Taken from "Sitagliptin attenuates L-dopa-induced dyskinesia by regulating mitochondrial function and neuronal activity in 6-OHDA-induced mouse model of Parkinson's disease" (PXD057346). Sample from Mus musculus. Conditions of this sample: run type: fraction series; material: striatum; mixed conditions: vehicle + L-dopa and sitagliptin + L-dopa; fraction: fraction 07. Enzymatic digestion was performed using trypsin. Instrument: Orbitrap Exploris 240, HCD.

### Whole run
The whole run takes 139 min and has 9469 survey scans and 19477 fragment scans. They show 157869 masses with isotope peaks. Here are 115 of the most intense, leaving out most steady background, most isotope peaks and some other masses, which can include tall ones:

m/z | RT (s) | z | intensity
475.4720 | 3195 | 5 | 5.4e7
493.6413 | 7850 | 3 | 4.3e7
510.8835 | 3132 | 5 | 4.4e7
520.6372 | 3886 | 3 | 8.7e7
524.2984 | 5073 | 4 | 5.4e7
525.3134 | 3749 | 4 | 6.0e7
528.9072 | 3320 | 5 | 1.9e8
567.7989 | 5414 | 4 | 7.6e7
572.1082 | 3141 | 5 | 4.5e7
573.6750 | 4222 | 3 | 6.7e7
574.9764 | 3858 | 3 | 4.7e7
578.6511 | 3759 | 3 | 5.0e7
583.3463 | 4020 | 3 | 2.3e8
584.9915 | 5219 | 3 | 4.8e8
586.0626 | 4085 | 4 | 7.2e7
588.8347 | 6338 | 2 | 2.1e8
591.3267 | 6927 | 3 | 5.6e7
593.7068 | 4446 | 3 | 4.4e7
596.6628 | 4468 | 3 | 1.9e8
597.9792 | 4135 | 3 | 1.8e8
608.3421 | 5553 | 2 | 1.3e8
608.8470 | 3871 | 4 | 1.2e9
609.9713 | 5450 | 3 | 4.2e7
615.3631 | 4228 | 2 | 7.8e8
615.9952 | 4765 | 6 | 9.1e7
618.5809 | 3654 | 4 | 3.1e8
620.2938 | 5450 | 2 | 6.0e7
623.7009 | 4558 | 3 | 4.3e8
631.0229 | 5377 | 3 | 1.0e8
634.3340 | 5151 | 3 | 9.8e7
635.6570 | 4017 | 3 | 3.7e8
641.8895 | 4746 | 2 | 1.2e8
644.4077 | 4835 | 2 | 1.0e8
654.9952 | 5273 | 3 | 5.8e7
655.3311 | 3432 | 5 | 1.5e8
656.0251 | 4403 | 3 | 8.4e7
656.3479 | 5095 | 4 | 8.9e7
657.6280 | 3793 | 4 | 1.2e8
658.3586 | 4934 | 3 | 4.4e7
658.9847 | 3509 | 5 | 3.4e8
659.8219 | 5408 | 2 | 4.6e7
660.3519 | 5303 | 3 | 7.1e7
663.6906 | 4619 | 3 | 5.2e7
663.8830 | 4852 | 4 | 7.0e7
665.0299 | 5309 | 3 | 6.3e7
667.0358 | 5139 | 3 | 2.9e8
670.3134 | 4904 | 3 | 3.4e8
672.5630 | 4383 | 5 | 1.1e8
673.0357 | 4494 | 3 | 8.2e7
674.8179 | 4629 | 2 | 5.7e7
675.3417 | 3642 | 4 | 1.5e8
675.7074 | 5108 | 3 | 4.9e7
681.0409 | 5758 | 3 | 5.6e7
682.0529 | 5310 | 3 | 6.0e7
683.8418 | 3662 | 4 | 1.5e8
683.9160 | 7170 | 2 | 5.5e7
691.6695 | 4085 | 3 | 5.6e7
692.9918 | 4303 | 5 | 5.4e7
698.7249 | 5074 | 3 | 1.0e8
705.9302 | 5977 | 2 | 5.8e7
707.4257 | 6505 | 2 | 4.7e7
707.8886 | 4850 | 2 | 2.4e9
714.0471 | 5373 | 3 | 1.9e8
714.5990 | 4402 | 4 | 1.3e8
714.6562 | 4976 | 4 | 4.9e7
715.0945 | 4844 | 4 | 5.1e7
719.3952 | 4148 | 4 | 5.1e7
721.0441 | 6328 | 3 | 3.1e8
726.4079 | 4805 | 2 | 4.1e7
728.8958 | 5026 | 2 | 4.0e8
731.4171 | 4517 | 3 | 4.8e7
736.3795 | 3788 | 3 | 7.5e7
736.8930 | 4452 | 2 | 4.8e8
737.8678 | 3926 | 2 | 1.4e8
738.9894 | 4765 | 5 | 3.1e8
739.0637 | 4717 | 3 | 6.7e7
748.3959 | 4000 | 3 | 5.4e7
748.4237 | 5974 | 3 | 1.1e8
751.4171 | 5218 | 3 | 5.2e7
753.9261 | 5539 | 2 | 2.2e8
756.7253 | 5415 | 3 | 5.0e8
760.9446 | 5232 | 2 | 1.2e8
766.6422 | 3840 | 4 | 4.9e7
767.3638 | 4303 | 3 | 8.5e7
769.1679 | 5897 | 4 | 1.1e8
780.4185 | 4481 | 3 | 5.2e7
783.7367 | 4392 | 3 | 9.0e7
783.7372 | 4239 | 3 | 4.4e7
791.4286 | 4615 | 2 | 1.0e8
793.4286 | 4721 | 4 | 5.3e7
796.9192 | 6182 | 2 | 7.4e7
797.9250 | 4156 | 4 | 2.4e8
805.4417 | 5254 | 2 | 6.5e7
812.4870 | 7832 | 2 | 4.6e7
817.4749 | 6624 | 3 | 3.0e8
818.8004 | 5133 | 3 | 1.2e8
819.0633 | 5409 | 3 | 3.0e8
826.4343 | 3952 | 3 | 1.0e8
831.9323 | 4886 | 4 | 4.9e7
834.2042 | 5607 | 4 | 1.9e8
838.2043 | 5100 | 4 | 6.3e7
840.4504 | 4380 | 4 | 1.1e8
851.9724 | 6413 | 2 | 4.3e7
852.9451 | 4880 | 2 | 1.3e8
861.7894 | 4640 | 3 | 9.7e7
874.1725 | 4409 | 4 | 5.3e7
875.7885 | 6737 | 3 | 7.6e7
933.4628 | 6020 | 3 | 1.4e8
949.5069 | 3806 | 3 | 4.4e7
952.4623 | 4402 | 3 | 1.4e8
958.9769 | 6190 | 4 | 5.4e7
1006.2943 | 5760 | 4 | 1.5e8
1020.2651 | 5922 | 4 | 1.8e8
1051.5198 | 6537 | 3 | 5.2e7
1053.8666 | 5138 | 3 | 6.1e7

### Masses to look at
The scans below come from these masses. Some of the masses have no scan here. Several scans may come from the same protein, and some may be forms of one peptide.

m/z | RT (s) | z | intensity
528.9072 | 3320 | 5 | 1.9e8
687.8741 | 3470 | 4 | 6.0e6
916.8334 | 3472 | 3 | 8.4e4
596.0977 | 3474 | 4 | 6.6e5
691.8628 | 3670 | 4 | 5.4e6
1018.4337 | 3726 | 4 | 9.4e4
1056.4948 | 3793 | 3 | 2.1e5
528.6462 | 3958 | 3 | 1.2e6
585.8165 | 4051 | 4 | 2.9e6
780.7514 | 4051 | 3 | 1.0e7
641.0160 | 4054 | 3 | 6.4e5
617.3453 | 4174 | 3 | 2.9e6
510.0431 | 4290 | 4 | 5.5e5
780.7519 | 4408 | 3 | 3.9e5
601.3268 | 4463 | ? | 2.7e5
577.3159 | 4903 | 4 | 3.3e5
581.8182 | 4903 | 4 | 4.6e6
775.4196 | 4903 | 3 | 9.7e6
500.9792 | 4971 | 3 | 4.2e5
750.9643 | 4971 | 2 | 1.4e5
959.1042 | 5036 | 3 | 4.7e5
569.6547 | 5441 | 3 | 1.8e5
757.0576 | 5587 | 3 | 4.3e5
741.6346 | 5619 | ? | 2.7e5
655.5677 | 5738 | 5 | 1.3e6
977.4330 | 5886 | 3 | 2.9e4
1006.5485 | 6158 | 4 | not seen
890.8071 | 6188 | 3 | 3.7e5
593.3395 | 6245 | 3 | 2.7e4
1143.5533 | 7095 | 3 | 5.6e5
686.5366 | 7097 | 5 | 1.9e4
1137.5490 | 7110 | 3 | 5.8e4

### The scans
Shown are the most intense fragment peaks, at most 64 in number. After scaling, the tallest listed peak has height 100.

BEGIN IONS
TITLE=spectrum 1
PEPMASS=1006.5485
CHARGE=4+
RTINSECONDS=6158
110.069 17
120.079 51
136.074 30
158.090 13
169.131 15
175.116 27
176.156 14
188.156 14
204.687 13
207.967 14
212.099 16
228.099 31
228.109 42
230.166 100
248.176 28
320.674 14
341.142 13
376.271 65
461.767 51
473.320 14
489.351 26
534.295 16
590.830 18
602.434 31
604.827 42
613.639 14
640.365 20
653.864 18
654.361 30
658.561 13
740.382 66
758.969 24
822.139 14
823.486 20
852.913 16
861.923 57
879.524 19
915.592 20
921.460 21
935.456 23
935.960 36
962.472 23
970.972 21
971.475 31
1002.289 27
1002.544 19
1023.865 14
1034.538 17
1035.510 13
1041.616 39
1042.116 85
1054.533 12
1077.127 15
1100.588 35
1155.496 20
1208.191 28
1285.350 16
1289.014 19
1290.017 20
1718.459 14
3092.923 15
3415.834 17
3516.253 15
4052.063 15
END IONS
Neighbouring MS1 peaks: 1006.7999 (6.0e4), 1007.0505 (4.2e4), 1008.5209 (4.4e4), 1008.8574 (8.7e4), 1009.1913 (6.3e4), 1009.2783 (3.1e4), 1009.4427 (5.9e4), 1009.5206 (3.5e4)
Fragment ions:
mz,ion
376.271,y1 +K(tmt)
489.351,y2 +L
602.434,y3 +L
915.592,y6 +ALE
879.524,y11^2
1041.616,y14^2 +PNI
1077.127,y15^2 +A
461.767,b4^2
604.827,b7^2 +ATN
654.361,b8^2 +V
740.382,b10^2 +GD
861.923,b13^2 +EGG
935.456,b14^2 +F
970.972,b15^2 +A
852.913,b13-H2O^2
120.079,imm(F)
136.074,imm(Y)
230.166,whole tag
935.960,b14^2 iso1
971.475,b15^2 iso1
1042.116,y14^2 iso1
Best hit: (tmt)-YGK(tmt)DATNVGDEGGFAPNILENK(tmt)EALELLK(tmt) at M+1
Estimated confidence: 0.85
Close rivals: something else (0.15)
From: Alpha-enolase (Eno1, P17182)

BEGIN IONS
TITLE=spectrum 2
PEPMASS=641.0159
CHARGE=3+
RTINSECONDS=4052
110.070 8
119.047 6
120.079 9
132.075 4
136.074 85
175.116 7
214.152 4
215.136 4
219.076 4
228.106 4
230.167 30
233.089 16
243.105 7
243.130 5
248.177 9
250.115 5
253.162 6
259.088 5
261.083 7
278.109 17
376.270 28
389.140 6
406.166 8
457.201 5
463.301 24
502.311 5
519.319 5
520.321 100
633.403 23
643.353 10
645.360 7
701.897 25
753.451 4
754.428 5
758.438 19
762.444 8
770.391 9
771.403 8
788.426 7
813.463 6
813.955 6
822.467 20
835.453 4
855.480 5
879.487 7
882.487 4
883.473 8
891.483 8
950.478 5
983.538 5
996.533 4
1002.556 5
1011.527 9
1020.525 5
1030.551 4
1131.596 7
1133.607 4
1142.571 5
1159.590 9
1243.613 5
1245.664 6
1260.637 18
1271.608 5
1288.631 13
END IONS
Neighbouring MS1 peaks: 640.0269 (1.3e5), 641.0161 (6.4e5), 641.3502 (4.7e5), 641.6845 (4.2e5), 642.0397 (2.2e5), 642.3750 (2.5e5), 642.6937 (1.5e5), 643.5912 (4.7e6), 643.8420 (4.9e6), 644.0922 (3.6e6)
Fragment ions:
mz,ion
376.270,y1 +K(tmt)
463.301,y2 +S
520.321,y3 +G
633.403,y4 +L
762.444,y5 +E
891.483,y6 +E
1020.525,y7 +E
1133.607,y8 +I
645.360,y9^2 +R
701.897,y10^2 +L
758.438,y11^2 +I
822.467,y12^2 +Q
879.487,y13^2 +N
278.109,b2 +YN
406.166,b3 +Q
788.426,b6 +ILR
1030.551,b8 +IE
1159.590,b9 +E
1288.631,b10 +E
502.311,y3-H2O
813.463,y12-H2O^2
813.955,y12-NH3^2
261.083,b2-NH3
389.140,b3-NH3
771.403,b6-NH3
1142.571,b9-NH3
1271.608,b10-NH3
250.115,a2
1002.556,a8
1131.596,a9
1260.637,a10
215.136,int. IE-CO
243.105,int. NQ
243.130,int. IE
259.088,int. EE
136.074,imm(Y)
230.167,whole tag
Best hit: YNQILRIEEELGSK(tmt)
Estimated confidence: 0.99
From: Alpha-enolase (Eno1, P17182)

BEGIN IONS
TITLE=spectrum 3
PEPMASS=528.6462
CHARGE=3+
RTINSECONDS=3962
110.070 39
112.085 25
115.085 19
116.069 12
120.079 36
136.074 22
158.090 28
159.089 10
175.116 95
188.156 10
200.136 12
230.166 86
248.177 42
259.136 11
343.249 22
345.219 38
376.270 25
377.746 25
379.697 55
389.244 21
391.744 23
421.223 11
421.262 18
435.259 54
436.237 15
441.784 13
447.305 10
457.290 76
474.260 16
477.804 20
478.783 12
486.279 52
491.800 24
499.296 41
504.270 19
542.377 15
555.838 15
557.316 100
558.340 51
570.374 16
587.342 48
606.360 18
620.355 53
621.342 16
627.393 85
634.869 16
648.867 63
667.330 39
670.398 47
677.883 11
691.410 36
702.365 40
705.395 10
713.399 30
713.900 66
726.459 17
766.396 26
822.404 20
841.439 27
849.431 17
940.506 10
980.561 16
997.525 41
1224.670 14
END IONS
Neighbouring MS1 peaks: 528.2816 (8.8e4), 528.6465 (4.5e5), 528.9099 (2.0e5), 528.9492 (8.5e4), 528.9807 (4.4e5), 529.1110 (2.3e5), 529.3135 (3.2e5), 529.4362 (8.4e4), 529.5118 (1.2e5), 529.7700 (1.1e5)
Fragment ions:
mz,ion
175.116,y1 +R
345.219,y3 +GL
474.260,y4 +E
587.342,y5 +L
702.365,y6 +D
621.342,y11^2
343.249,b1 +(tmt)-I
457.290,b2 +N
570.374,b3 +I
627.393,b4 +G
726.459,b5 +V
441.784,b6^2 +R
499.296,b7^2 +D
555.838,b8^2 +L
620.355,b9^2 +E
648.867,b10^2 +G
158.090,y1-NH3
841.439,y7-NH3
421.223,y7-NH3^2
940.506,y8-NH3
997.525,y9-NH3
980.561,b7-NH3
542.377,a3
112.085,imm(R-NH3)
230.166,whole tag
Best hit: (tmt)-INIGVRDLEGLR
Estimated confidence: 0.99
From: Complement C4-B (C4b, P01029) (or a close relative)

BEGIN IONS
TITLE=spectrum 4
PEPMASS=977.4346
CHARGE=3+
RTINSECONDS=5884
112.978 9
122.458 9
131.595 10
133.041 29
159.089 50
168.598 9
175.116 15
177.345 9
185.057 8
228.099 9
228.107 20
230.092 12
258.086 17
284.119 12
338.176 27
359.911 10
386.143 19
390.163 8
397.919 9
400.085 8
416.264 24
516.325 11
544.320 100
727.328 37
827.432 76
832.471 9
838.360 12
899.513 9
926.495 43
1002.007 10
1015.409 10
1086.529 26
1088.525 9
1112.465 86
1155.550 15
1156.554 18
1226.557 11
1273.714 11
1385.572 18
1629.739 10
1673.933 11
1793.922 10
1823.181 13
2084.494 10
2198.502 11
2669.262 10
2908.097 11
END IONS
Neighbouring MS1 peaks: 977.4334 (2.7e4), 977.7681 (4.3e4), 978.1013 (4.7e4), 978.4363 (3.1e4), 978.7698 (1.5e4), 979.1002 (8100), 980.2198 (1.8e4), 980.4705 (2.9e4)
Fragment ions:
mz,ion
175.116,y1 +R
338.176,y2 +Y
727.328,y5 +PYE
1015.409,y7 +C(cam)Q
1112.465,y8 +P
1385.572,y10 +C(cam)I
416.264,b2 +(tmt)-SV
544.320,b3 +Q
827.432,b6 +PGE
926.495,b7 +V
1086.529,b8 +C(cam)
838.360,y6-NH3
516.325,a3
230.092,int. PC(cam)-CO
258.086,int. PC(cam)
284.119,int. PGE
386.143,int. PC(cam)Q
133.041,imm(C(cam))
159.089,imm(W)
Best hit: (tmt)-SVQPGEVC(cam)C(cam)WLC(cam)IPC(cam)QPYEYR
Estimated confidence: 0.90
From: Metabotropic glutamate receptor 2 (Grm2, Q14BI2)

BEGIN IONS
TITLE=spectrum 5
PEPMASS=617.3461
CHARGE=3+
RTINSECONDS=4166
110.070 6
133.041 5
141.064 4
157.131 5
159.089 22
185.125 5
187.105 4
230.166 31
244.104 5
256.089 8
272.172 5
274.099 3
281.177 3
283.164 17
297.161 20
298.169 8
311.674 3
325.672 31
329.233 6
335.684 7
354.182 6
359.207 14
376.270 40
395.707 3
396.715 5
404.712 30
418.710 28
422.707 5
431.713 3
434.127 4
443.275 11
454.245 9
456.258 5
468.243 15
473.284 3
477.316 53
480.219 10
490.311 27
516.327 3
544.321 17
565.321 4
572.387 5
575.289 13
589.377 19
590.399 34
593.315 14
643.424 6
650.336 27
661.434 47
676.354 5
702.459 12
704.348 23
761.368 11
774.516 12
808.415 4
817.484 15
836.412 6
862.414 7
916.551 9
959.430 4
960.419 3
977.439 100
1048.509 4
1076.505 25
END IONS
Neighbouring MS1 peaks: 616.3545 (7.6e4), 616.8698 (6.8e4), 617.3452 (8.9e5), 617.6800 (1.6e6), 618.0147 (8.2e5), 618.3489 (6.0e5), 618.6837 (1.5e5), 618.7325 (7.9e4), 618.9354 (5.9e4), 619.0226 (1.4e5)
Fragment ions:
mz,ion
376.270,y1 +K(tmt)
477.316,y2 +T
590.399,y3 +L
661.434,y4 +A
774.516,y5 +I
329.233,b1 +(tmt)-V
443.275,b2 +N
544.321,b3 +T
704.348,b4 +C(cam)
761.368,b5 +G
862.414,b6 +T
977.439,b7 +D
1076.505,b8 +V
572.387,y3-H2O
643.424,y4-H2O
959.430,b7-H2O
960.419,b7-NH3
516.327,a3
676.354,a4
1048.509,a8
157.131,int. IA-CO
185.125,int. IA
256.089,int. GTD-H2O
274.099,int. GTD
434.127,int. C(cam)GTD
133.041,imm(C(cam))
230.166,whole tag
Best hit: (tmt)-VNTC(cam)GTDVIALTK(tmt)
Estimated confidence: 0.99
From: BLOC-1-related complex subunit 7 (Borcs7, Q9CRC6)

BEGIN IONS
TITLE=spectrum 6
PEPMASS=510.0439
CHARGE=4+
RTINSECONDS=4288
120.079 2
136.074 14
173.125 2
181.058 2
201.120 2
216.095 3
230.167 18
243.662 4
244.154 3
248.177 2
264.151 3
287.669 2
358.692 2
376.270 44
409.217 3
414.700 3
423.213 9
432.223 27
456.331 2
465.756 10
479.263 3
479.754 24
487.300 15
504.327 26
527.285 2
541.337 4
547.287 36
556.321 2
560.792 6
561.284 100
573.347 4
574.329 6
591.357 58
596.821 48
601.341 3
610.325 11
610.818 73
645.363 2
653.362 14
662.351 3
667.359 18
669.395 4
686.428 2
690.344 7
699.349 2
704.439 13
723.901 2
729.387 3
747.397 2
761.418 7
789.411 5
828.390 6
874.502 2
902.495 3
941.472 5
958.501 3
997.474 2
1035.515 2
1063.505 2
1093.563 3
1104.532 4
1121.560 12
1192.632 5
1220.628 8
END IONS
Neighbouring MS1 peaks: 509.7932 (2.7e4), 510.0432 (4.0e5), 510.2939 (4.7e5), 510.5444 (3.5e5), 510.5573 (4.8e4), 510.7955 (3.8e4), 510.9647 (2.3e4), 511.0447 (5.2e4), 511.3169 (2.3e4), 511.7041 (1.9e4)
Fragment ions:
mz,ion
376.270,y1 +K(tmt)
504.327,y2 +Q
591.357,y3 +S
704.439,y4 +L
432.223,b2 +(tmt)-SD
358.692,b4^2 +QR
423.213,b5^2 +E
958.501,b6 +L
479.754,b6^2
1121.560,b7 +Y
561.284,b7^2
1220.628,b8 +V
610.818,b8^2
667.359,b9^2 +I
723.901,b10^2 +L
487.300,y2-NH3
244.154,y2-NH3^2
573.347,y3-H2O
287.669,y3-NH3^2
686.428,y4-H2O
699.349,b4-NH3
828.390,b5-NH3
414.700,b5-NH3^2
941.472,b6-NH3
1104.532,b7-NH3
1093.563,a7
1192.632,a8
173.125,int. LS-CO
201.120,int. LS
216.095,int. SQ
527.285,int. QREL
136.074,imm(Y)
230.167,whole tag
Best hit: (tmt)-SDQRELYVILSQK(tmt)
Estimated confidence: 0.99
From: Vacuolar fusion protein CCZ1 homolog (Ccz1, Q8C1Y8)

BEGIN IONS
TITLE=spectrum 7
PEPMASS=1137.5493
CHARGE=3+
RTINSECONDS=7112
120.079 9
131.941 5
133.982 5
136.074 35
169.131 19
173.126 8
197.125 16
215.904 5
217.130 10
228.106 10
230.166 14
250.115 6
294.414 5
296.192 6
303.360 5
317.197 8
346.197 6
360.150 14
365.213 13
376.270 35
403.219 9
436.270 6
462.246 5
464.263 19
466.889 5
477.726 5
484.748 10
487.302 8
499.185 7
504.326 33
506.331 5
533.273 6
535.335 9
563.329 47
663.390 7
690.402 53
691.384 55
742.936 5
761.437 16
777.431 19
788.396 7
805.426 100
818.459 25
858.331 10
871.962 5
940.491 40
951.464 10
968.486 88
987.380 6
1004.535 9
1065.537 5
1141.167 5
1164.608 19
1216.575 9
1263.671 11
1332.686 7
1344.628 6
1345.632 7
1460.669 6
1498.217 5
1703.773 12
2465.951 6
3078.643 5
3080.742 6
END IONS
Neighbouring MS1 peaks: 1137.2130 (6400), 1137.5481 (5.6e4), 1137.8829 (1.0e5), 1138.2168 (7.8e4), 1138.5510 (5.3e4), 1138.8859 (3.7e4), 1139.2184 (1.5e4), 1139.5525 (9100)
Fragment ions:
mz,ion
376.270,y1 +K(tmt)
504.326,y2 +Q
690.402,y3 +W
761.437,y4 +A
818.459,y5 +G
1004.535,y6 +W
1216.575,y8 +D(-h2o)D
1344.628,y9 +Q
1703.773,y12 +PFD
317.197,b1 +(tmt)-S
464.263,b2 +F
563.329,b3 +V
691.384,b4 +Q
805.426,b5 +N
968.486,b6 +Y
1065.537,b7 +P
1164.608,b8 +V
1263.671,b9 +V
487.302,y2-NH3
788.396,b5-NH3
951.464,b6-NH3
1332.686,b10-H2O
436.270,a2
535.335,a3
663.390,a4
777.431,a5
940.491,a6
169.131,int. PV-CO
197.125,int. PV
296.192,int. PVV
360.150,int. DPF
120.079,imm(F)
136.074,imm(Y)
230.166,whole tag
1345.632,y9 iso1
Best hit: (tmt)-SFVQNYPVVSIEDPFDQD(-h2o)DWGAWQK(tmt)
Estimated confidence: 0.40
Close rivals: (tmt)-SFVQNYPVVSIEDPFDQDD(-h2o)WGAWQK(tmt) (0.40); something else (0.20)
The peaks do not settle the modification site.
From: Alpha-enolase (Eno1, P17182)

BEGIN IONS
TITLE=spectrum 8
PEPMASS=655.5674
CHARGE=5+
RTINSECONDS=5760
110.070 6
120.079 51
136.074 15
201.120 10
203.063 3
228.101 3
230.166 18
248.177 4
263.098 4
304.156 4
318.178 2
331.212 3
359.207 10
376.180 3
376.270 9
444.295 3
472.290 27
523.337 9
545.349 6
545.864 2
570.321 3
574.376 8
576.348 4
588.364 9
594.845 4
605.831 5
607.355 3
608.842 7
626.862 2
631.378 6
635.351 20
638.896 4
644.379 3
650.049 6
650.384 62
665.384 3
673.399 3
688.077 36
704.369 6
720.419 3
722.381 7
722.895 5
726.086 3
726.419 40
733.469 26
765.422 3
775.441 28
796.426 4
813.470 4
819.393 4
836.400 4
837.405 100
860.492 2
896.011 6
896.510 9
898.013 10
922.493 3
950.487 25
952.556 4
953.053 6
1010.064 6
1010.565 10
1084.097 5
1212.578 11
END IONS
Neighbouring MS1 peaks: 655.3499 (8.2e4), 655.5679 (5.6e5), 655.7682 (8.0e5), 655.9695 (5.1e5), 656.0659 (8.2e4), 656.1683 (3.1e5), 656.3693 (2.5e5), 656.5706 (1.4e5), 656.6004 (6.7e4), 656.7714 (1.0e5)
Fragment ions:
mz,ion
376.270,y1 +K(tmt)
523.337,y2 +F
733.469,y4 +PI
545.864,y5^2 +K(tmt)
574.376,y6^2 +G
638.896,y7^2 +E
545.349,y8^3 +K(tmt)
588.364,y9^3 +E
631.378,y10^3 +E
650.384,y11^3 +G
688.077,y12^3 +I
726.419,y13^3 +D
775.441,y14^3 +F
359.207,b1 +(tmt)-E
472.290,b2 +L
635.351,b3 +Y
722.381,b4 +S
837.405,b5 +D
950.487,b6 +L
1212.578,b8 +FD
704.369,b4-H2O
819.393,b5-H2O
331.212,a1
444.295,a2
607.355,a3
922.493,a6
203.063,int. SD
263.098,int. FD
376.180,int. DLF
120.079,imm(F)
136.074,imm(Y)
230.166,whole tag
Best hit: (tmt)-ELYSDLFDIGEEK(tmt)EGK(tmt)PIFK(tmt)
Estimated confidence: 0.99
From: cAMP and cAMP-inhibited cGMP 3',5'-cyclic phosphodiesterase 10A (Pde10a, Q8CA95)

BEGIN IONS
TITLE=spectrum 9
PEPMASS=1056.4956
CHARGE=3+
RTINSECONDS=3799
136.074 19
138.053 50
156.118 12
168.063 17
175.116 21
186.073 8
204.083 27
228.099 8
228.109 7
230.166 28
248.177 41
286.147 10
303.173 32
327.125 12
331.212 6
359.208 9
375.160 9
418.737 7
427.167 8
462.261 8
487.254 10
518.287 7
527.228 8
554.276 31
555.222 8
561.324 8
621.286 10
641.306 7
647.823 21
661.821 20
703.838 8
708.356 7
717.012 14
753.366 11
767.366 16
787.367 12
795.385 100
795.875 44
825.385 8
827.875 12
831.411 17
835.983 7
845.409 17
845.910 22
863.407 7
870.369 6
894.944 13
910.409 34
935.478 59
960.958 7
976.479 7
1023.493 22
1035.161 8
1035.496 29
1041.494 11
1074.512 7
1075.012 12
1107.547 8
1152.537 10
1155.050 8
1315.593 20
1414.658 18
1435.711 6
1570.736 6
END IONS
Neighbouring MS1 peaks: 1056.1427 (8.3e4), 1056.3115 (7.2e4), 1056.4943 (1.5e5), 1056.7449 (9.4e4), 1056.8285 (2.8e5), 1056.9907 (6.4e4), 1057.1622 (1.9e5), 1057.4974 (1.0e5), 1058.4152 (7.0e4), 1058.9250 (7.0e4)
Fragment ions:
mz,ion
175.116,y1 +R
303.173,y2 +Q
708.356,y5 +YIE
795.385,y6 +S
910.409,y7 +N(deam)
1023.493,y8 +L
1152.537,y9 +E
1315.593,y10 +Y
1414.658,y11 +V
1570.736,y13 +GV
359.208,b1 +(tmt)-E
1107.547,b7
554.276,b7^2
661.821,b9^2 +TN
827.875,b12^2 +M(ox)QG
286.147,y2-NH3
331.212,a1
1035.161,parent-CH4SO^3
136.074,imm(Y)
230.166,whole tag
Best hit: (tmt)-EVSRYQDTNM(ox)QGVVYELN(deam)SYIEQR
Estimated confidence: 0.99
From: cAMP and cAMP-inhibited cGMP 3',5'-cyclic phosphodiesterase 10A (Pde10a, Q8CA95)

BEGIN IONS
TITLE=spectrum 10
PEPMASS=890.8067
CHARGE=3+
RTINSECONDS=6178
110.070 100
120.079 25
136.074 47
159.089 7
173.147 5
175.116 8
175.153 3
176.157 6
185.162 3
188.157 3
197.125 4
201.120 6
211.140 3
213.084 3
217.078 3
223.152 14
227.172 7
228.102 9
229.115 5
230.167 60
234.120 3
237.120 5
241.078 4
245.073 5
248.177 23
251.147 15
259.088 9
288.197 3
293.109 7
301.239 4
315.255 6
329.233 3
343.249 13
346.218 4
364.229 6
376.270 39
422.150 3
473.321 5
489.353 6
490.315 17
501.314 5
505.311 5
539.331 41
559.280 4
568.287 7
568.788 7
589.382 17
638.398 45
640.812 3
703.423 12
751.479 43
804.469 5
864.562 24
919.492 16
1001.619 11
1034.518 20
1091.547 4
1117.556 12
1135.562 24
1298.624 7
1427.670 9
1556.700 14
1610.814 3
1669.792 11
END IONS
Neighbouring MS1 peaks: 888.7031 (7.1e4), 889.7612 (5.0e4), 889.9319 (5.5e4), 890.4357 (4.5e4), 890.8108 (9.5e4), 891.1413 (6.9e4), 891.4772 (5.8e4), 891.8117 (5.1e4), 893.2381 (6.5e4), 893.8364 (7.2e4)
Fragment ions:
mz,ion
376.270,y1 +K(tmt)
539.331,y2 +Y
638.398,y3 +V
751.479,y4 +I
864.562,y5 +L
1001.619,y6 +H
501.314,y6^2
343.249,b1 +(tmt)-I
490.315,b2 +F
589.382,b3 +V
703.423,b4 +N
804.469,b5 +T
919.492,b6 +D
1034.518,b7 +D
1135.562,b8 +T
1298.624,b9 +Y
1427.670,b10 +E
1556.700,b11 +E
1669.792,b12 +L
1117.556,b8-H2O
315.255,a1
217.078,int. TD
223.152,int. LH-CO
227.172,int. LI
241.078,int. EE-H2O
251.147,int. LH
259.088,int. EE
293.109,int. YE
364.229,int. LHL
422.150,int. YEE
110.070,imm(H)
120.079,imm(F)
136.074,imm(Y)
230.167,whole tag
Best hit: (tmt)-IFVNTDDTYEELHLIVYK(tmt)
Estimated confidence: 0.99
From: Vacuolar fusion protein CCZ1 homolog (Ccz1, Q8C1Y8)

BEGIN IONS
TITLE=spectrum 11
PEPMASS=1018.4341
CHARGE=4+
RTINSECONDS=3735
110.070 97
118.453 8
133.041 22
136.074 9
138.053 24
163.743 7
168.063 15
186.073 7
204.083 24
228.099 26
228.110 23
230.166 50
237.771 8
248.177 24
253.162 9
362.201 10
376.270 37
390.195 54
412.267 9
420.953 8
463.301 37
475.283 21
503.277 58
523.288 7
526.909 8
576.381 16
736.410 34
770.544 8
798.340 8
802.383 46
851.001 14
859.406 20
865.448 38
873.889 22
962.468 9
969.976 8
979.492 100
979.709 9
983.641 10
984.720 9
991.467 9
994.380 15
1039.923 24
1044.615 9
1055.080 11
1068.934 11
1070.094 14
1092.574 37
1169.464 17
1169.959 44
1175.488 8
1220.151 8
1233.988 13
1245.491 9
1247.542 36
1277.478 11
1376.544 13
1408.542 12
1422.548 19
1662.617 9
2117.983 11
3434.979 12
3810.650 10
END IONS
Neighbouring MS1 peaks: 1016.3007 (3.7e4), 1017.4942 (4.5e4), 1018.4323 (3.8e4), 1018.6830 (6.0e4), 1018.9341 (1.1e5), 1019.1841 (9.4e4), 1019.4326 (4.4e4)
Fragment ions:
mz,ion
376.270,y1 +K(tmt)
463.301,y2 +S
576.381,y3 +L
736.410,y4 +C(cam)
865.448,y5 +E
979.492,y6 +N
1092.574,y7 +I
390.195,b1 +(tmt)-C(cam)
503.277,b2 +I
802.383,b5 +PSD
859.406,b6 +G
1247.542,b9 +LC(cam)D
873.889,b13^2
1039.923,b16^2 +C(cam)GD
1169.464,b19^2 +GSD
1233.988,b20^2 +E
962.468,y6-NH3
362.201,a1
475.283,a2
110.070,imm(H)
133.041,imm(C(cam))
230.166,whole tag
1169.959,b19^2 iso1
Best hit: (tmt)-C(cam)IPSDGLC(cam)DIRDDC(cam)GDGSDETNC(cam)HINEC(cam)LSK(tmt)
Estimated confidence: 0.99
From: Low-density lipoprotein receptor-related protein 1B (Lrp1b, Q9JI18)

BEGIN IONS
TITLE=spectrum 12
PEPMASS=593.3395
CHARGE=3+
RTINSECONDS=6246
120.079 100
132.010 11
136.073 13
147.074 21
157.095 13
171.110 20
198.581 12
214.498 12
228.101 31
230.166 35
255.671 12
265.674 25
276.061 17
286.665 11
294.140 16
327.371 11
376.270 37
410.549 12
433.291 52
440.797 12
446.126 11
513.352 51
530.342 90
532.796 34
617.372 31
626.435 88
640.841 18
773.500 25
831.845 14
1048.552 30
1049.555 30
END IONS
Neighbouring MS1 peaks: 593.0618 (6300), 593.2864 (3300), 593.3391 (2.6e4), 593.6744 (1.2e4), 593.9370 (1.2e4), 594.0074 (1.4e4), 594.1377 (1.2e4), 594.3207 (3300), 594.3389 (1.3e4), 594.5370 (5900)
Fragment ions:
mz,ion
376.270,y1 +K(tmt)
433.291,y2 +G
530.342,y3 +P
265.674,y3^2
617.372,y4 +S
513.352,b3 +(tmt)-LGI
626.435,b4 +L
773.500,b5 +F
1048.552,b7 +C(cam)D
171.110,int. GI
276.061,int. C(cam)D
120.079,imm(F)
230.166,whole tag
1049.555,b7 iso1
Best hit: (tmt)-LGILFC(cam)DLSPGK(tmt)
Estimated confidence: 0.99
From: Serine/threonine-protein kinase ULK4 (Ulk4, Q3V129)

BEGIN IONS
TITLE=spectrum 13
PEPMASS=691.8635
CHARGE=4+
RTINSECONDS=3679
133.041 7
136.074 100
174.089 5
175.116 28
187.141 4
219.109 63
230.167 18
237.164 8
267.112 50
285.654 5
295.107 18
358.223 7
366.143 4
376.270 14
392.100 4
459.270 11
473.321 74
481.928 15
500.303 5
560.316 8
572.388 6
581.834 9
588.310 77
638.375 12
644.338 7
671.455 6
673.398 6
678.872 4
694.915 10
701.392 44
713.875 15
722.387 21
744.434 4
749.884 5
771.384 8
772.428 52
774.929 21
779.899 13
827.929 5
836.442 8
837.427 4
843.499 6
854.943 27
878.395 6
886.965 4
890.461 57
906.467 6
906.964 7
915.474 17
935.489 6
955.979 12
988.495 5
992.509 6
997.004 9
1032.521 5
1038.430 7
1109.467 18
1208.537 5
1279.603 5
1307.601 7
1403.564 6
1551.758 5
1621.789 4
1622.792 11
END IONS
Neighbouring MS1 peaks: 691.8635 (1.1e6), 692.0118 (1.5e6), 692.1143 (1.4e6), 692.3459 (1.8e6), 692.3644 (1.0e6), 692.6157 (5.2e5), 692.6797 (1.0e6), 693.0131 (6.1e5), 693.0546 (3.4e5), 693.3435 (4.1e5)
Fragment ions:
mz,ion
175.116,y1 +R
678.872,y9^2
722.387,y10^2 +S
481.928,y10^3
779.899,y11^2 +D
836.442,y12^2 +L
886.965,y13^2 +T
915.474,y14^2 +G
997.004,y15^2 +Y
1032.521,y16^2 +A
358.223,b1 +(tmt)-Q
459.270,b2 +T
588.310,b3 +E
701.392,b4 +I
772.428,b5 +A
935.489,b6 +Y
992.509,b7 +G
713.875,y10-NH3^2
771.384,y11-NH3^2
827.929,y12-NH3^2
906.467,y14-H2O^2
906.964,y14-NH3^2
988.495,y15-NH3^2
560.316,a3
673.398,a4
744.434,a5
136.074,imm(Y)
230.167,whole tag
Best hit: (tmt)-QTEIAYGTLDSGSTK(tmt)EFFRR
Estimated confidence: 0.99
From: Glutamate receptor 2 (Gria2, P23819) (or a close relative)

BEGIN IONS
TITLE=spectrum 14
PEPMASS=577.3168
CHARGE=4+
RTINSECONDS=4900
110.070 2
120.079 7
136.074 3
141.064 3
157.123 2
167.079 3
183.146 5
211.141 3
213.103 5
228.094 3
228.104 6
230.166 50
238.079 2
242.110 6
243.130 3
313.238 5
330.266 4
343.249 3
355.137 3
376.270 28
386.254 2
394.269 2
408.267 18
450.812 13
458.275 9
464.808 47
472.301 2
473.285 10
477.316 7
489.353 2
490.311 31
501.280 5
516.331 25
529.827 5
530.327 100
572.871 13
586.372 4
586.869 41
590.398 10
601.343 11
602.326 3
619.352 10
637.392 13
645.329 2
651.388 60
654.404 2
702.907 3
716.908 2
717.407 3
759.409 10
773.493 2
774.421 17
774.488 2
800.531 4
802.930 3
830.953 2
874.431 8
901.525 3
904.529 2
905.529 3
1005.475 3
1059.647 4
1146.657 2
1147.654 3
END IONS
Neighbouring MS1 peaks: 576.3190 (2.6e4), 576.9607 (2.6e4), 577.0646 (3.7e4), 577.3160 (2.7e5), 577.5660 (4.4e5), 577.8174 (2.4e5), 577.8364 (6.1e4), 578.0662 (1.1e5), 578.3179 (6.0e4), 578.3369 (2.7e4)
Fragment ions:
mz,ion
376.270,y1 +K(tmt)
490.311,y2 +N
619.352,y3 +E
759.409,y5 +GT(-h2o)
874.431,y6 +D
1005.475,y7 +M
343.249,b1 +(tmt)-I
458.275,b2 +D
408.267,b3^2 +K(tmt)
464.808,b4^2 +L
1059.647,b5 +M
530.327,b5^2
586.869,b6^2 +I
651.388,b7^2 +E
716.908,b8^2 +M
774.421,b9^2 +D
802.930,b10^2 +G
472.301,y2-H2O
473.285,y2-NH3
601.343,y3-H2O
602.326,y3-NH3
141.064,int. GT(-h2o)
243.130,int. IE
717.407,int. DK(tmt)LM
230.166,whole tag
Best hit: (tmt)-IDK(tmt)LMIEMDGT(-h2o)ENK(tmt)
Estimated confidence: 0.90
From: Alpha-enolase (Eno1, P17182)

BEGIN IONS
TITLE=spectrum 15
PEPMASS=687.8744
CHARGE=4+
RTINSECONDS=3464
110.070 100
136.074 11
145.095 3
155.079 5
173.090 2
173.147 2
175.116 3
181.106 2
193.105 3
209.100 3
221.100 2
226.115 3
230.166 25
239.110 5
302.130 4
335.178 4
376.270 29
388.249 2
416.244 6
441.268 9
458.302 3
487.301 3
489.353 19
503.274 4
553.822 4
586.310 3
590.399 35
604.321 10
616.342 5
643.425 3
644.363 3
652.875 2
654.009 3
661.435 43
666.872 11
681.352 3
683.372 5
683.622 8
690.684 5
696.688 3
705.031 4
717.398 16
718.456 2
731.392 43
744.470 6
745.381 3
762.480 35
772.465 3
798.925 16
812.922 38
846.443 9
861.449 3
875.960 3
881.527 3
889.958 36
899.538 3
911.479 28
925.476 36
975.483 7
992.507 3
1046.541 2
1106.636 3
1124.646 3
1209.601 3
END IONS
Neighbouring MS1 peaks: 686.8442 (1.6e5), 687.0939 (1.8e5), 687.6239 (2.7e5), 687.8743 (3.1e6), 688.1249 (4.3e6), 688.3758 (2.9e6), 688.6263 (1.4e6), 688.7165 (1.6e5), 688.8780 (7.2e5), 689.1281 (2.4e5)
Fragment ions:
mz,ion
376.270,y1 +K(tmt)
489.353,y2 +I
590.399,y3 +T
661.435,y4 +A
762.480,y5 +T
899.538,y6 +H
1124.646,y9 +PGA
644.363,y10^2 +Y
416.244,b1 +(tmt)-W
503.274,b2 +S
604.321,b3 +T
717.398,b4 +L
846.443,b5 +E
975.483,b6 +E
666.872,b7^2 +K(tmt)
731.392,b8^2 +E
812.922,b9^2 +Y
861.449,b10^2 +P
889.958,b11^2 +G
925.476,b12^2 +A
696.688,b14^3 +HT
643.425,y4-H2O
744.470,y5-H2O
881.527,y6-H2O
441.268,y6-H2O^2
1106.636,y9-H2O
553.822,y9-H2O^2
586.310,b3-H2O
388.249,a1
683.372,parent-H2O^4
683.622,parent-NH3^4
145.095,int. TA-CO
155.079,int. PG
173.090,int. TA
181.106,int. AH-CO
209.100,int. AH
221.100,int. HT-H2O
226.115,int. PGA
239.110,int. HT
487.301,int. EK(tmt)
616.342,int. EEK(tmt)
745.381,int. EEK(tmt)E
110.070,imm(H)
136.074,imm(Y)
230.166,whole tag
Best hit: (tmt)-WSTLEEK(tmt)EYPGAHTATIK(tmt)
Estimated confidence: 0.99
From: Glutamate receptor 2 (Gria2, P23819)

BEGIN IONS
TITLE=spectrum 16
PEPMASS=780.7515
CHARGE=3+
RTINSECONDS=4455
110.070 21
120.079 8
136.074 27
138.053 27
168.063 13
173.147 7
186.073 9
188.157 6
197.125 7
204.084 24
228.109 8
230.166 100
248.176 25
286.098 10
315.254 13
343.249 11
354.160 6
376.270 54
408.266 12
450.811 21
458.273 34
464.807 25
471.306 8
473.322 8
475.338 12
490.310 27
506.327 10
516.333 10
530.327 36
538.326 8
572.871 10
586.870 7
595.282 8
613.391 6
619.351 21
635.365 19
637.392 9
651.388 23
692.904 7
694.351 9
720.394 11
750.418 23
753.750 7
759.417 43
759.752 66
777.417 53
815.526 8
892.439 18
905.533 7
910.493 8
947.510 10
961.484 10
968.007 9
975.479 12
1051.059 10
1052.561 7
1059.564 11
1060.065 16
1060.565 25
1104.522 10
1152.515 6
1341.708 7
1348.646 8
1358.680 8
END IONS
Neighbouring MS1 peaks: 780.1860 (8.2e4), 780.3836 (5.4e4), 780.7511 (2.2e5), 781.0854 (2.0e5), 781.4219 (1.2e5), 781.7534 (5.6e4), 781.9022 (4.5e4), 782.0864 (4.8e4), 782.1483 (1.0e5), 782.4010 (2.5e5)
Compared with scan 14, the neutral mass is about 33.99 Da heavier. Recurring here: that scan's b3^2, b4^2, b5^2, b6^2, b7^2, y1, y2 and y3.
Fragment ions:
mz,ion
376.270,y1 +K(tmt)
490.310,y2 +N
619.351,y3 +E
720.394,y4 +T
777.417,y5 +G
892.439,y6 +D
343.249,b1 +(tmt)-I
458.273,b2 +D
815.526,b3 +K(tmt)
408.266,b3^2
464.807,b4^2 +L
530.327,b5^2 +M
586.870,b6^2 +I
651.388,b7^2 +E
975.479,y7-CH4SO
1104.522,y8-CH4SO
1348.646,y10-CH4SO
315.254,a1
759.417,parent-CH4SO^3
230.166,whole tag
759.752,parent-CH4SO^3 iso1
Best hit: (tmt)-IDK(tmt)LMIEM(ox)DGTENK(tmt)
Estimated confidence: 0.98
From: Alpha-enolase (Eno1, P17182)

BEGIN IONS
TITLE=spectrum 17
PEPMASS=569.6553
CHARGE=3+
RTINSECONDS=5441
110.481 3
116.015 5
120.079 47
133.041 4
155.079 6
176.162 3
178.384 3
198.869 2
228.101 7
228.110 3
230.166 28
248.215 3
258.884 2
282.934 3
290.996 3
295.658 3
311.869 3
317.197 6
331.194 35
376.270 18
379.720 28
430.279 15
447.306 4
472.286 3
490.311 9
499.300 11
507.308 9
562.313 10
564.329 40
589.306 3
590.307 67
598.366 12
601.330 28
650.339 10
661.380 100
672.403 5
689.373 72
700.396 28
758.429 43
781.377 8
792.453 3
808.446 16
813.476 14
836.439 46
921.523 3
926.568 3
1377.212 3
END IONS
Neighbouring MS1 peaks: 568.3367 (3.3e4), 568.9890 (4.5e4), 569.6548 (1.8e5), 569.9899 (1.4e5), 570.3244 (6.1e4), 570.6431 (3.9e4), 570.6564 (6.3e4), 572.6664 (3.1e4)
Fragment ions:
mz,ion
376.270,y1 +K(tmt)
507.308,y2 +M
564.329,y3 +G
661.380,y4 +P
331.194,y4^2
758.429,y5 +P
379.720,y5^2
317.197,b1 +(tmt)-S
430.279,b2 +L
590.307,b3 +C(cam)
689.373,b4 +V
836.439,b5 +F
562.313,a3
808.446,a5
155.079,int. PG
120.079,imm(F)
133.041,imm(C(cam))
230.166,whole tag
Best hit: (tmt)-SLC(cam)VFIPPGMK(tmt)
Estimated confidence: 0.99
From: cAMP and cAMP-inhibited cGMP 3',5'-cyclic phosphodiesterase 10A (Pde10a, Q8CA95)

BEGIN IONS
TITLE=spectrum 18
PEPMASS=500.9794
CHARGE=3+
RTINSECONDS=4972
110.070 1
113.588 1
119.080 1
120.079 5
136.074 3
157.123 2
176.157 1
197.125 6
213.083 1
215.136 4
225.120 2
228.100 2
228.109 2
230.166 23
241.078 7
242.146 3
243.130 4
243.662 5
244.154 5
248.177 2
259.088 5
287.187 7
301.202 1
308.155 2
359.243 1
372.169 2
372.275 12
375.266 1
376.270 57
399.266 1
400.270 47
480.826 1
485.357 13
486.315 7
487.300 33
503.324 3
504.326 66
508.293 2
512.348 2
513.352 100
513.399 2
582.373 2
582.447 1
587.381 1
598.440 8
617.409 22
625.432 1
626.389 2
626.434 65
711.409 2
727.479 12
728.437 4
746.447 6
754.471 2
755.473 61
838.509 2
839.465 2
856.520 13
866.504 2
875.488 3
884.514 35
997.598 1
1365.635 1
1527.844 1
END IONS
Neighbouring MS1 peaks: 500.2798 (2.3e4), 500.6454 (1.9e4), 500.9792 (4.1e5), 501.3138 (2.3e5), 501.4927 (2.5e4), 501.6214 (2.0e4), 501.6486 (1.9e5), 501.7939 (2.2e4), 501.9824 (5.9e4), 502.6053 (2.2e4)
Fragment ions:
mz,ion
376.270,y1 +K(tmt)
504.326,y2 +Q
617.409,y3 +L
746.447,y4 +E
875.488,y5 +E
287.187,b1 +(tmt)-G
400.270,b2 +L
513.352,b3 +L
626.434,b4 +L
755.473,b5 +E
884.514,b6 +E
997.598,b7 +L
359.243,y1-NH3
486.315,y2-H2O
487.300,y2-NH3
244.154,y2-NH3^2
728.437,y4-H2O
866.504,b6-H2O
372.275,a2
485.357,a3
598.440,a4
727.479,a5
856.520,a6
215.136,int. LE-CO
225.120,int. LE-H2O
241.078,int. EE-H2O
242.146,int. LQ
243.130,int. LE
259.088,int. EE
372.169,int. LEE
230.166,whole tag
Best hit: (tmt)-GLLLEELQK(tmt)
Estimated confidence: 0.99
From: tRNA (cytosine(72)-C(5))-methyltransferase NSUN6 (Nsun6, Q7TS68)

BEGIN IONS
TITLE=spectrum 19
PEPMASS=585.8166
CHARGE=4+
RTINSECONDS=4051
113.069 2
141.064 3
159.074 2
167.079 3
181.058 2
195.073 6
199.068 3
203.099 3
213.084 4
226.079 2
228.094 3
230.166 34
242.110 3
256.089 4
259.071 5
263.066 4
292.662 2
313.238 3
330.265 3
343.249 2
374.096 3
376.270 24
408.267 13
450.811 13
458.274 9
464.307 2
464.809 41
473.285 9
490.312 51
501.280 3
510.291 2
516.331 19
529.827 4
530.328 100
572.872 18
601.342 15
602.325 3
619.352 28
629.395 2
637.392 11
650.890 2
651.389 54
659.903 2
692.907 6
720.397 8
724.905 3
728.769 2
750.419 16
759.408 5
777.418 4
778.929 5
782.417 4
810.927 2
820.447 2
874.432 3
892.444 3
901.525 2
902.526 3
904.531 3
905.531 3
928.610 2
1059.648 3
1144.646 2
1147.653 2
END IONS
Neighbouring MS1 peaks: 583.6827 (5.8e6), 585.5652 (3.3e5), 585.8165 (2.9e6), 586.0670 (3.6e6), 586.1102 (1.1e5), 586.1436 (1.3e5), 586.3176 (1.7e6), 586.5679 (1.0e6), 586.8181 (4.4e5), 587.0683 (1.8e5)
The same neutral mass as scan 16, in a different charge state, but 7 min earlier. The peaks in common include that scan's b5^2, b7^2, y1, y2, y3, y4, y5 and y6.
Fragment ions:
mz,ion
376.270,y1 +K(tmt)
490.312,y2 +N
619.352,y3 +E
720.397,y4 +T
777.418,y5 +G
892.444,y6 +D
343.249,b1 +(tmt)-I
458.274,b2 +D
408.267,b3^2 +K(tmt)
928.610,b4 +L
464.809,b4^2
1059.648,b5 +M
530.328,b5^2
651.389,b7^2 +IE
724.905,b8^2 +M(ox)
782.417,b9^2 +D
810.927,b10^2 +G
473.285,y2-NH3
601.342,y3-H2O
602.325,y3-NH3
759.408,y5-H2O
874.432,y6-H2O
141.064,int. GT-H2O
159.074,int. GT
263.066,int. M(ox)D
230.166,whole tag
Best hit: (tmt)-IDK(tmt)LMIEM(ox)DGTENK(tmt)
Estimated confidence: 0.99
From: Alpha-enolase (Eno1, P17182)

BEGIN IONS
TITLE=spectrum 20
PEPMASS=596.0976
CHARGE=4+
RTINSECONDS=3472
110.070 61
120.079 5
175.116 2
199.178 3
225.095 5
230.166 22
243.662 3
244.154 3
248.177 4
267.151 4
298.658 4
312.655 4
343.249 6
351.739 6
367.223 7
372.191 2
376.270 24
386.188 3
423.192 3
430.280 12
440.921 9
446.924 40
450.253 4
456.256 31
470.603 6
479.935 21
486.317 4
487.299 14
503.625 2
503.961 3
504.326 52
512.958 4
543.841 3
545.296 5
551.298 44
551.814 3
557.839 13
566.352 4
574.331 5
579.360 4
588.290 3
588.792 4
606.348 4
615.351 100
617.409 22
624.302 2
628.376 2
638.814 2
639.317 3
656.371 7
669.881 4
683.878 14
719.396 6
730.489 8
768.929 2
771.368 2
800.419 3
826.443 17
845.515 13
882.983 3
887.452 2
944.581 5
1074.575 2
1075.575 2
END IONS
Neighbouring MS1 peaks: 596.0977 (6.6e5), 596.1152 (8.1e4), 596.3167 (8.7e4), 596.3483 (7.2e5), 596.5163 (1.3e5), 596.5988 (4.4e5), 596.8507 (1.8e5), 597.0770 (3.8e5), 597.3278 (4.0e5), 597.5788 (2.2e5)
Fragment ions:
mz,ion
376.270,y1 +K(tmt)
504.326,y2 +Q
617.409,y3 +I
730.489,y4 +L
845.515,y5 +D
944.581,y6 +V
343.249,b1 +(tmt)-L
430.280,b2 +S
656.371,b4 +PE
557.839,b6^2 +TK(tmt)
615.351,b7^2 +D
683.878,b8^2 +H
456.256,b8^3
719.396,b9^2 +A
479.935,b9^3
768.929,b10^2 +V
512.958,b10^3
826.443,b11^2 +D
551.298,b11^3
882.983,b12^2 +L
486.317,y2-H2O
487.299,y2-NH3
244.154,y2-NH3^2
606.348,b7-H2O^2
628.376,a4
423.192,int. DHAV
574.331,int. TK(tmt)D
800.419,int. PETK(tmt)D
110.070,imm(H)
230.166,whole tag
Best hit: (tmt)-LSPETK(tmt)DHAVDLIQK(tmt)
Estimated confidence: 0.99
From: Complement C4-B (C4b, P01029)

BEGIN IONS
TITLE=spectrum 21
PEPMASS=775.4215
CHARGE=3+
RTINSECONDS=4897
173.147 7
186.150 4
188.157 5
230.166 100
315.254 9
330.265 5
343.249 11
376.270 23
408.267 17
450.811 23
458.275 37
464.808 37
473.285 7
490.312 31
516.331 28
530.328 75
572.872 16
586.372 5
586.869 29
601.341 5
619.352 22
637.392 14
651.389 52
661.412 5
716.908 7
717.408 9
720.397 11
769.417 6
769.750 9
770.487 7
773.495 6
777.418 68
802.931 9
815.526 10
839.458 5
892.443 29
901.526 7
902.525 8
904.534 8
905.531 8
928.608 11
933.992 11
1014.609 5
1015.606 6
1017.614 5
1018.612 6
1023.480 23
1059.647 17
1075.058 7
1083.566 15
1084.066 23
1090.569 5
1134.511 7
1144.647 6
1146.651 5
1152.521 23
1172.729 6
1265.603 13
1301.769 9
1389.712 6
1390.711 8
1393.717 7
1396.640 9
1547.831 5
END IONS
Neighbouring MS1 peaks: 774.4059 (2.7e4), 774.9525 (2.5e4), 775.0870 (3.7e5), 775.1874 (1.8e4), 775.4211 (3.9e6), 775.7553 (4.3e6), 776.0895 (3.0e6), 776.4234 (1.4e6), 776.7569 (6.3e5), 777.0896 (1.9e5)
Relative to scan 16, this peptide measures about 15.99 Da lighter. The peaks in common include scan 16's b6^2, b7^2, y1, y2, y3, y4, y5 and y6.
Fragment ions:
mz,ion
376.270,y1 +K(tmt)
490.312,y2 +N
619.352,y3 +E
720.397,y4 +T
777.418,y5 +G
892.443,y6 +D
1023.480,y7 +M
1152.521,y8 +E
1265.603,y9 +I
1396.640,y10 +M
933.992,y12^2 +K(tmt)L
343.249,b1 +(tmt)-I
458.275,b2 +D
815.526,b3 +K(tmt)
408.267,b3^2
928.608,b4 +L
464.808,b4^2
1059.647,b5 +M
530.328,b5^2
1172.729,b6 +I
586.869,b6^2
1301.769,b7 +E
651.389,b7^2
716.908,b8^2 +M
1547.831,b9 +D
802.931,b10^2 +G
473.285,y2-NH3
601.341,y3-H2O
1134.511,y8-H2O
315.254,a1
769.417,parent-H2O^3
769.750,parent-NH3^3
717.408,int. DK(tmt)LM
230.166,whole tag
Best hit: (tmt)-IDK(tmt)LMIEMDGTENK(tmt)
Estimated confidence: 0.99
From: Alpha-enolase (Eno1, P17182)

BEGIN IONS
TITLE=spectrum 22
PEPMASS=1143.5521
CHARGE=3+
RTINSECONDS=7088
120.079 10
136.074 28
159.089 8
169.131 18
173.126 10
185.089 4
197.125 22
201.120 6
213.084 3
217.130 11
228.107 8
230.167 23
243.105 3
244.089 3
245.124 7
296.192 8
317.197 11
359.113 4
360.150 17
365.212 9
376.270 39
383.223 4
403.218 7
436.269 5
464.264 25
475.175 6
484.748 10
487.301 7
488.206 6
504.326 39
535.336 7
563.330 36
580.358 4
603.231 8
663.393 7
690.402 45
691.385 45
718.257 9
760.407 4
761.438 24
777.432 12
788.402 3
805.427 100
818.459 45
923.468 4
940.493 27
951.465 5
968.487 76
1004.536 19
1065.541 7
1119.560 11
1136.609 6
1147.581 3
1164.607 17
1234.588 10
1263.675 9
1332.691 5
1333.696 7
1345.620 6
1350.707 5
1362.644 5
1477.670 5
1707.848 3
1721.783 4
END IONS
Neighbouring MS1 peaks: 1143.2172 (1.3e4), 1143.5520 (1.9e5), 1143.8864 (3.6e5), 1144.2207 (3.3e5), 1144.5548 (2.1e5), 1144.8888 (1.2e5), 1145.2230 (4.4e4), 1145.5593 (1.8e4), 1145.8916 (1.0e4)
Fragment ions:
mz,ion
376.270,y1 +K(tmt)
504.326,y2 +Q
690.402,y3 +W
761.438,y4 +A
818.459,y5 +G
1004.536,y6 +W
1119.560,y7 +D
1234.588,y8 +D
1362.644,y9 +Q
1477.670,y10 +D
1721.783,y12 +PF
317.197,b1 +(tmt)-S
464.264,b2 +F
563.330,b3 +V
691.385,b4 +Q
805.427,b5 +N
968.487,b6 +Y
1065.541,b7 +P
1164.607,b8 +V
1263.675,b9 +V
1350.707,b10 +S
1707.848,b13 +IED
487.301,y2-NH3
1345.620,y9-NH3
788.402,b5-NH3
951.465,b6-NH3
1147.581,b8-NH3
1332.691,b10-H2O
436.269,a2
535.336,a3
663.393,a4
777.432,a5
940.493,a6
1136.609,a8
169.131,int. PV-CO
173.126,int. SI-CO
185.089,int. DP-CO
197.125,int. PV
201.120,int. SI
213.084,int. DP
217.130,int. PF-CO
243.105,int. QN
244.089,int. DQ
245.124,int. PF
296.192,int. PVV
359.113,int. DQD
360.150,int. DPF
383.223,int. PVVS
475.175,int. DPFD
488.206,int. PFDQ
603.231,int. PFDQD
718.257,int. PFDQDD
120.079,imm(F)
136.074,imm(Y)
159.089,imm(W)
230.167,whole tag
1333.696,b10-H2O iso1
Best hit: (tmt)-SFVQNYPVVSIEDPFDQDDWGAWQK(tmt)
Estimated confidence: 0.99
From: Alpha-enolase (Eno1, P17182)

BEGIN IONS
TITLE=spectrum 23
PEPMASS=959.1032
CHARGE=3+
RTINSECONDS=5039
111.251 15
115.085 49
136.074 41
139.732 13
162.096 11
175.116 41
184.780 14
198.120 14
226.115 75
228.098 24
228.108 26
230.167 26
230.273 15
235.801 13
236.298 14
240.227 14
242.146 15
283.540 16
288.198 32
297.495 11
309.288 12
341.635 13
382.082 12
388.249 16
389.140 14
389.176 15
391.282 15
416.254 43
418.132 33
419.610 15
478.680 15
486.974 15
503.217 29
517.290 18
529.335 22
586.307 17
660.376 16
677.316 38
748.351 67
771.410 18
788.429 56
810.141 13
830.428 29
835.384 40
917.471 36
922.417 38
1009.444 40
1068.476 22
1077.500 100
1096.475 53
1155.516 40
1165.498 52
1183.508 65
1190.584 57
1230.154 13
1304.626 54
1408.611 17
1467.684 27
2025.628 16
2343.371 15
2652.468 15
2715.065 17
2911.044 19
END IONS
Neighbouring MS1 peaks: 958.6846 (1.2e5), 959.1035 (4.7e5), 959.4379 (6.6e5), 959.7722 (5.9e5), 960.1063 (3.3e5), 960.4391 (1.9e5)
Fragment ions:
mz,ion
175.116,y1 +R
288.198,y2 +I
416.254,y3 +Q
529.335,y4 +I
660.376,y5 +M
788.429,y6 +Q
917.471,y7 +E
1077.500,y8 +C(cam)
1190.584,y9 +I
1304.626,y10 +N
1467.684,y11 +Y
517.290,b2 +(tmt)-WT
677.316,b3 +C(cam)
748.351,b4 +A
835.384,b5 +S
922.417,b6 +S
1009.444,b7 +S
1096.475,b8 +S
1183.508,b9 +S
1408.611,b11 +PQ
771.410,y6-NH3
1165.498,b9-H2O
388.249,a1
1068.476,a8
1155.516,a9
198.120,int. PQ-CO
226.115,int. PQ
242.146,int. IQ
389.140,int. EQM
389.176,int. PQY
418.132,int. C(cam)EQ
503.217,int. PQYN
136.074,imm(Y)
230.167,whole tag
Best hit: (tmt)-WTC(cam)ASSSSSPQYNIC(cam)EQMIQIR
Estimated confidence: 0.99
From: Cytoplasmic FMR1-interacting protein 1 (Cyfip1, Q7TMB8)

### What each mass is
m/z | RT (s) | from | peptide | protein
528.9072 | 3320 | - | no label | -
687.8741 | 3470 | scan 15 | (tmt)-WSTLEEK(tmt)EYPGAHTATIK(tmt) | Gria2
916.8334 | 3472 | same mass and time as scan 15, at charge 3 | (tmt)-WSTLEEK(tmt)EYPGAHTATIK(tmt) | Gria2
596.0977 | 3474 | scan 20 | (tmt)-LSPETK(tmt)DHAVDLIQK(tmt) | C4b
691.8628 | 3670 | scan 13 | (tmt)-QTEIAYGTLDSGSTK(tmt)EFFRR | Gria2 (or a close relative)
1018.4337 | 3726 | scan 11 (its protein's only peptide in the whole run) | (tmt)-C(cam)IPSDGLC(cam)DIRDDC(cam)GDGSDETNC(cam)HINEC(cam)LSK(tmt) | Lrp1b (rests on one peptide)
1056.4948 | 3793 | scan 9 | (tmt)-EVSRYQDTNM(ox)QGVVYELN(deam)SYIEQR | Pde10a
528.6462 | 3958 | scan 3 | (tmt)-INIGVRDLEGLR | C4b (or a close relative)
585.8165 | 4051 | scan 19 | (tmt)-IDK(tmt)LMIEM(ox)DGTENK(tmt) | Eno1
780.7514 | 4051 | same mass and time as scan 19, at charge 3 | (tmt)-IDK(tmt)LMIEM(ox)DGTENK(tmt) | Eno1
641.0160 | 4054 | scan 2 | YNQILRIEEELGSK(tmt) | Eno1
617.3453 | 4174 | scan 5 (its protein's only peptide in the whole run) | (tmt)-VNTC(cam)GTDVIALTK(tmt) | Borcs7 (rests on one peptide)
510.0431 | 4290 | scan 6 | (tmt)-SDQRELYVILSQK(tmt) | Ccz1
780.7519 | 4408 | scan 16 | (tmt)-IDK(tmt)LMIEM(ox)DGTENK(tmt) | Eno1
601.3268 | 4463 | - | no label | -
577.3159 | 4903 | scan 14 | (tmt)-IDK(tmt)LMIEMDGT(-h2o)ENK(tmt) | Eno1
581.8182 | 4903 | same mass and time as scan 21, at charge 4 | (tmt)-IDK(tmt)LMIEMDGTENK(tmt) | Eno1
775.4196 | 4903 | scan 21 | (tmt)-IDK(tmt)LMIEMDGTENK(tmt) | Eno1
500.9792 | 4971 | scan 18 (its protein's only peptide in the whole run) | (tmt)-GLLLEELQK(tmt) | Nsun6 (rests on one peptide)
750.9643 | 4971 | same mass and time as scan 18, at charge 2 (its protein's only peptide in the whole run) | (tmt)-GLLLEELQK(tmt) | Nsun6 (rests on one peptide)
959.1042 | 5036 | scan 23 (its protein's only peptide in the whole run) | (tmt)-WTC(cam)ASSSSSPQYNIC(cam)EQMIQIR | Cyfip1 (rests on one peptide)
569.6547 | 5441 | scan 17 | (tmt)-SLC(cam)VFIPPGMK(tmt) | Pde10a
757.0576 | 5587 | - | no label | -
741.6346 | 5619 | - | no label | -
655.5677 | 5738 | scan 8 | (tmt)-ELYSDLFDIGEEK(tmt)EGK(tmt)PIFK(tmt) | Pde10a
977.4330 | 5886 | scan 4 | (tmt)-SVQPGEVC(cam)C(cam)WLC(cam)IPC(cam)QPYEYR | Grm2
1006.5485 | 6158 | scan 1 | (tmt)-YGK(tmt)DATNVGDEGGFAPNILENK(tmt)EALELLK(tmt) at M+1 | Eno1
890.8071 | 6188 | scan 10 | (tmt)-IFVNTDDTYEELHLIVYK(tmt) | Ccz1
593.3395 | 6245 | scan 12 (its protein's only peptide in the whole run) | (tmt)-LGILFC(cam)DLSPGK(tmt) | Ulk4 (rests on one peptide)
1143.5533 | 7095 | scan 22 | (tmt)-SFVQNYPVVSIEDPFDQDDWGAWQK(tmt) | Eno1
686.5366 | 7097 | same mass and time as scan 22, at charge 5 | (tmt)-SFVQNYPVVSIEDPFDQDDWGAWQK(tmt) | Eno1
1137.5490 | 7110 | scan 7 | (tmt)-SFVQNYPVVSIEDPFDQD(-h2o)DWGAWQK(tmt) (site uncertain) | Eno1

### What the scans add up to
- Scans 1, 2, 7, 14, 16, 19, 21 and 22: 4 peptides of Alpha-enolase (Eno1, P17182). These scans cover residues 90-103, 200-228, 282-306 and 407-420 of its 434 residues.
- Scans 3 and 20: 2 peptides of Complement C4-B (C4b, P01029). These scans cover residues 324-335 and 1033-1047 of its 1738 residues. 1 of the peptides could also come from a close relative.
- Scans 6 and 10: 2 peptides of Vacuolar fusion protein CCZ1 homolog (Ccz1, Q8C1Y8). These scans cover residues 299-316 and 442-454 of its 480 residues.
- Scans 8, 9 and 17: 3 peptides of cAMP and cAMP-inhibited cGMP 3',5'-cyclic phosphodiesterase 10A (Pde10a, Q8CA95). These scans cover residues 66-89, 127-137 and 302-321 of its 790 residues.
- Scans 13 and 15: 2 peptides of Glutamate receptor 2 (Gria2, P23819). These scans cover residues 277-294 and 663-682 of its 883 residues. 1 of the peptides could also come from a close relative.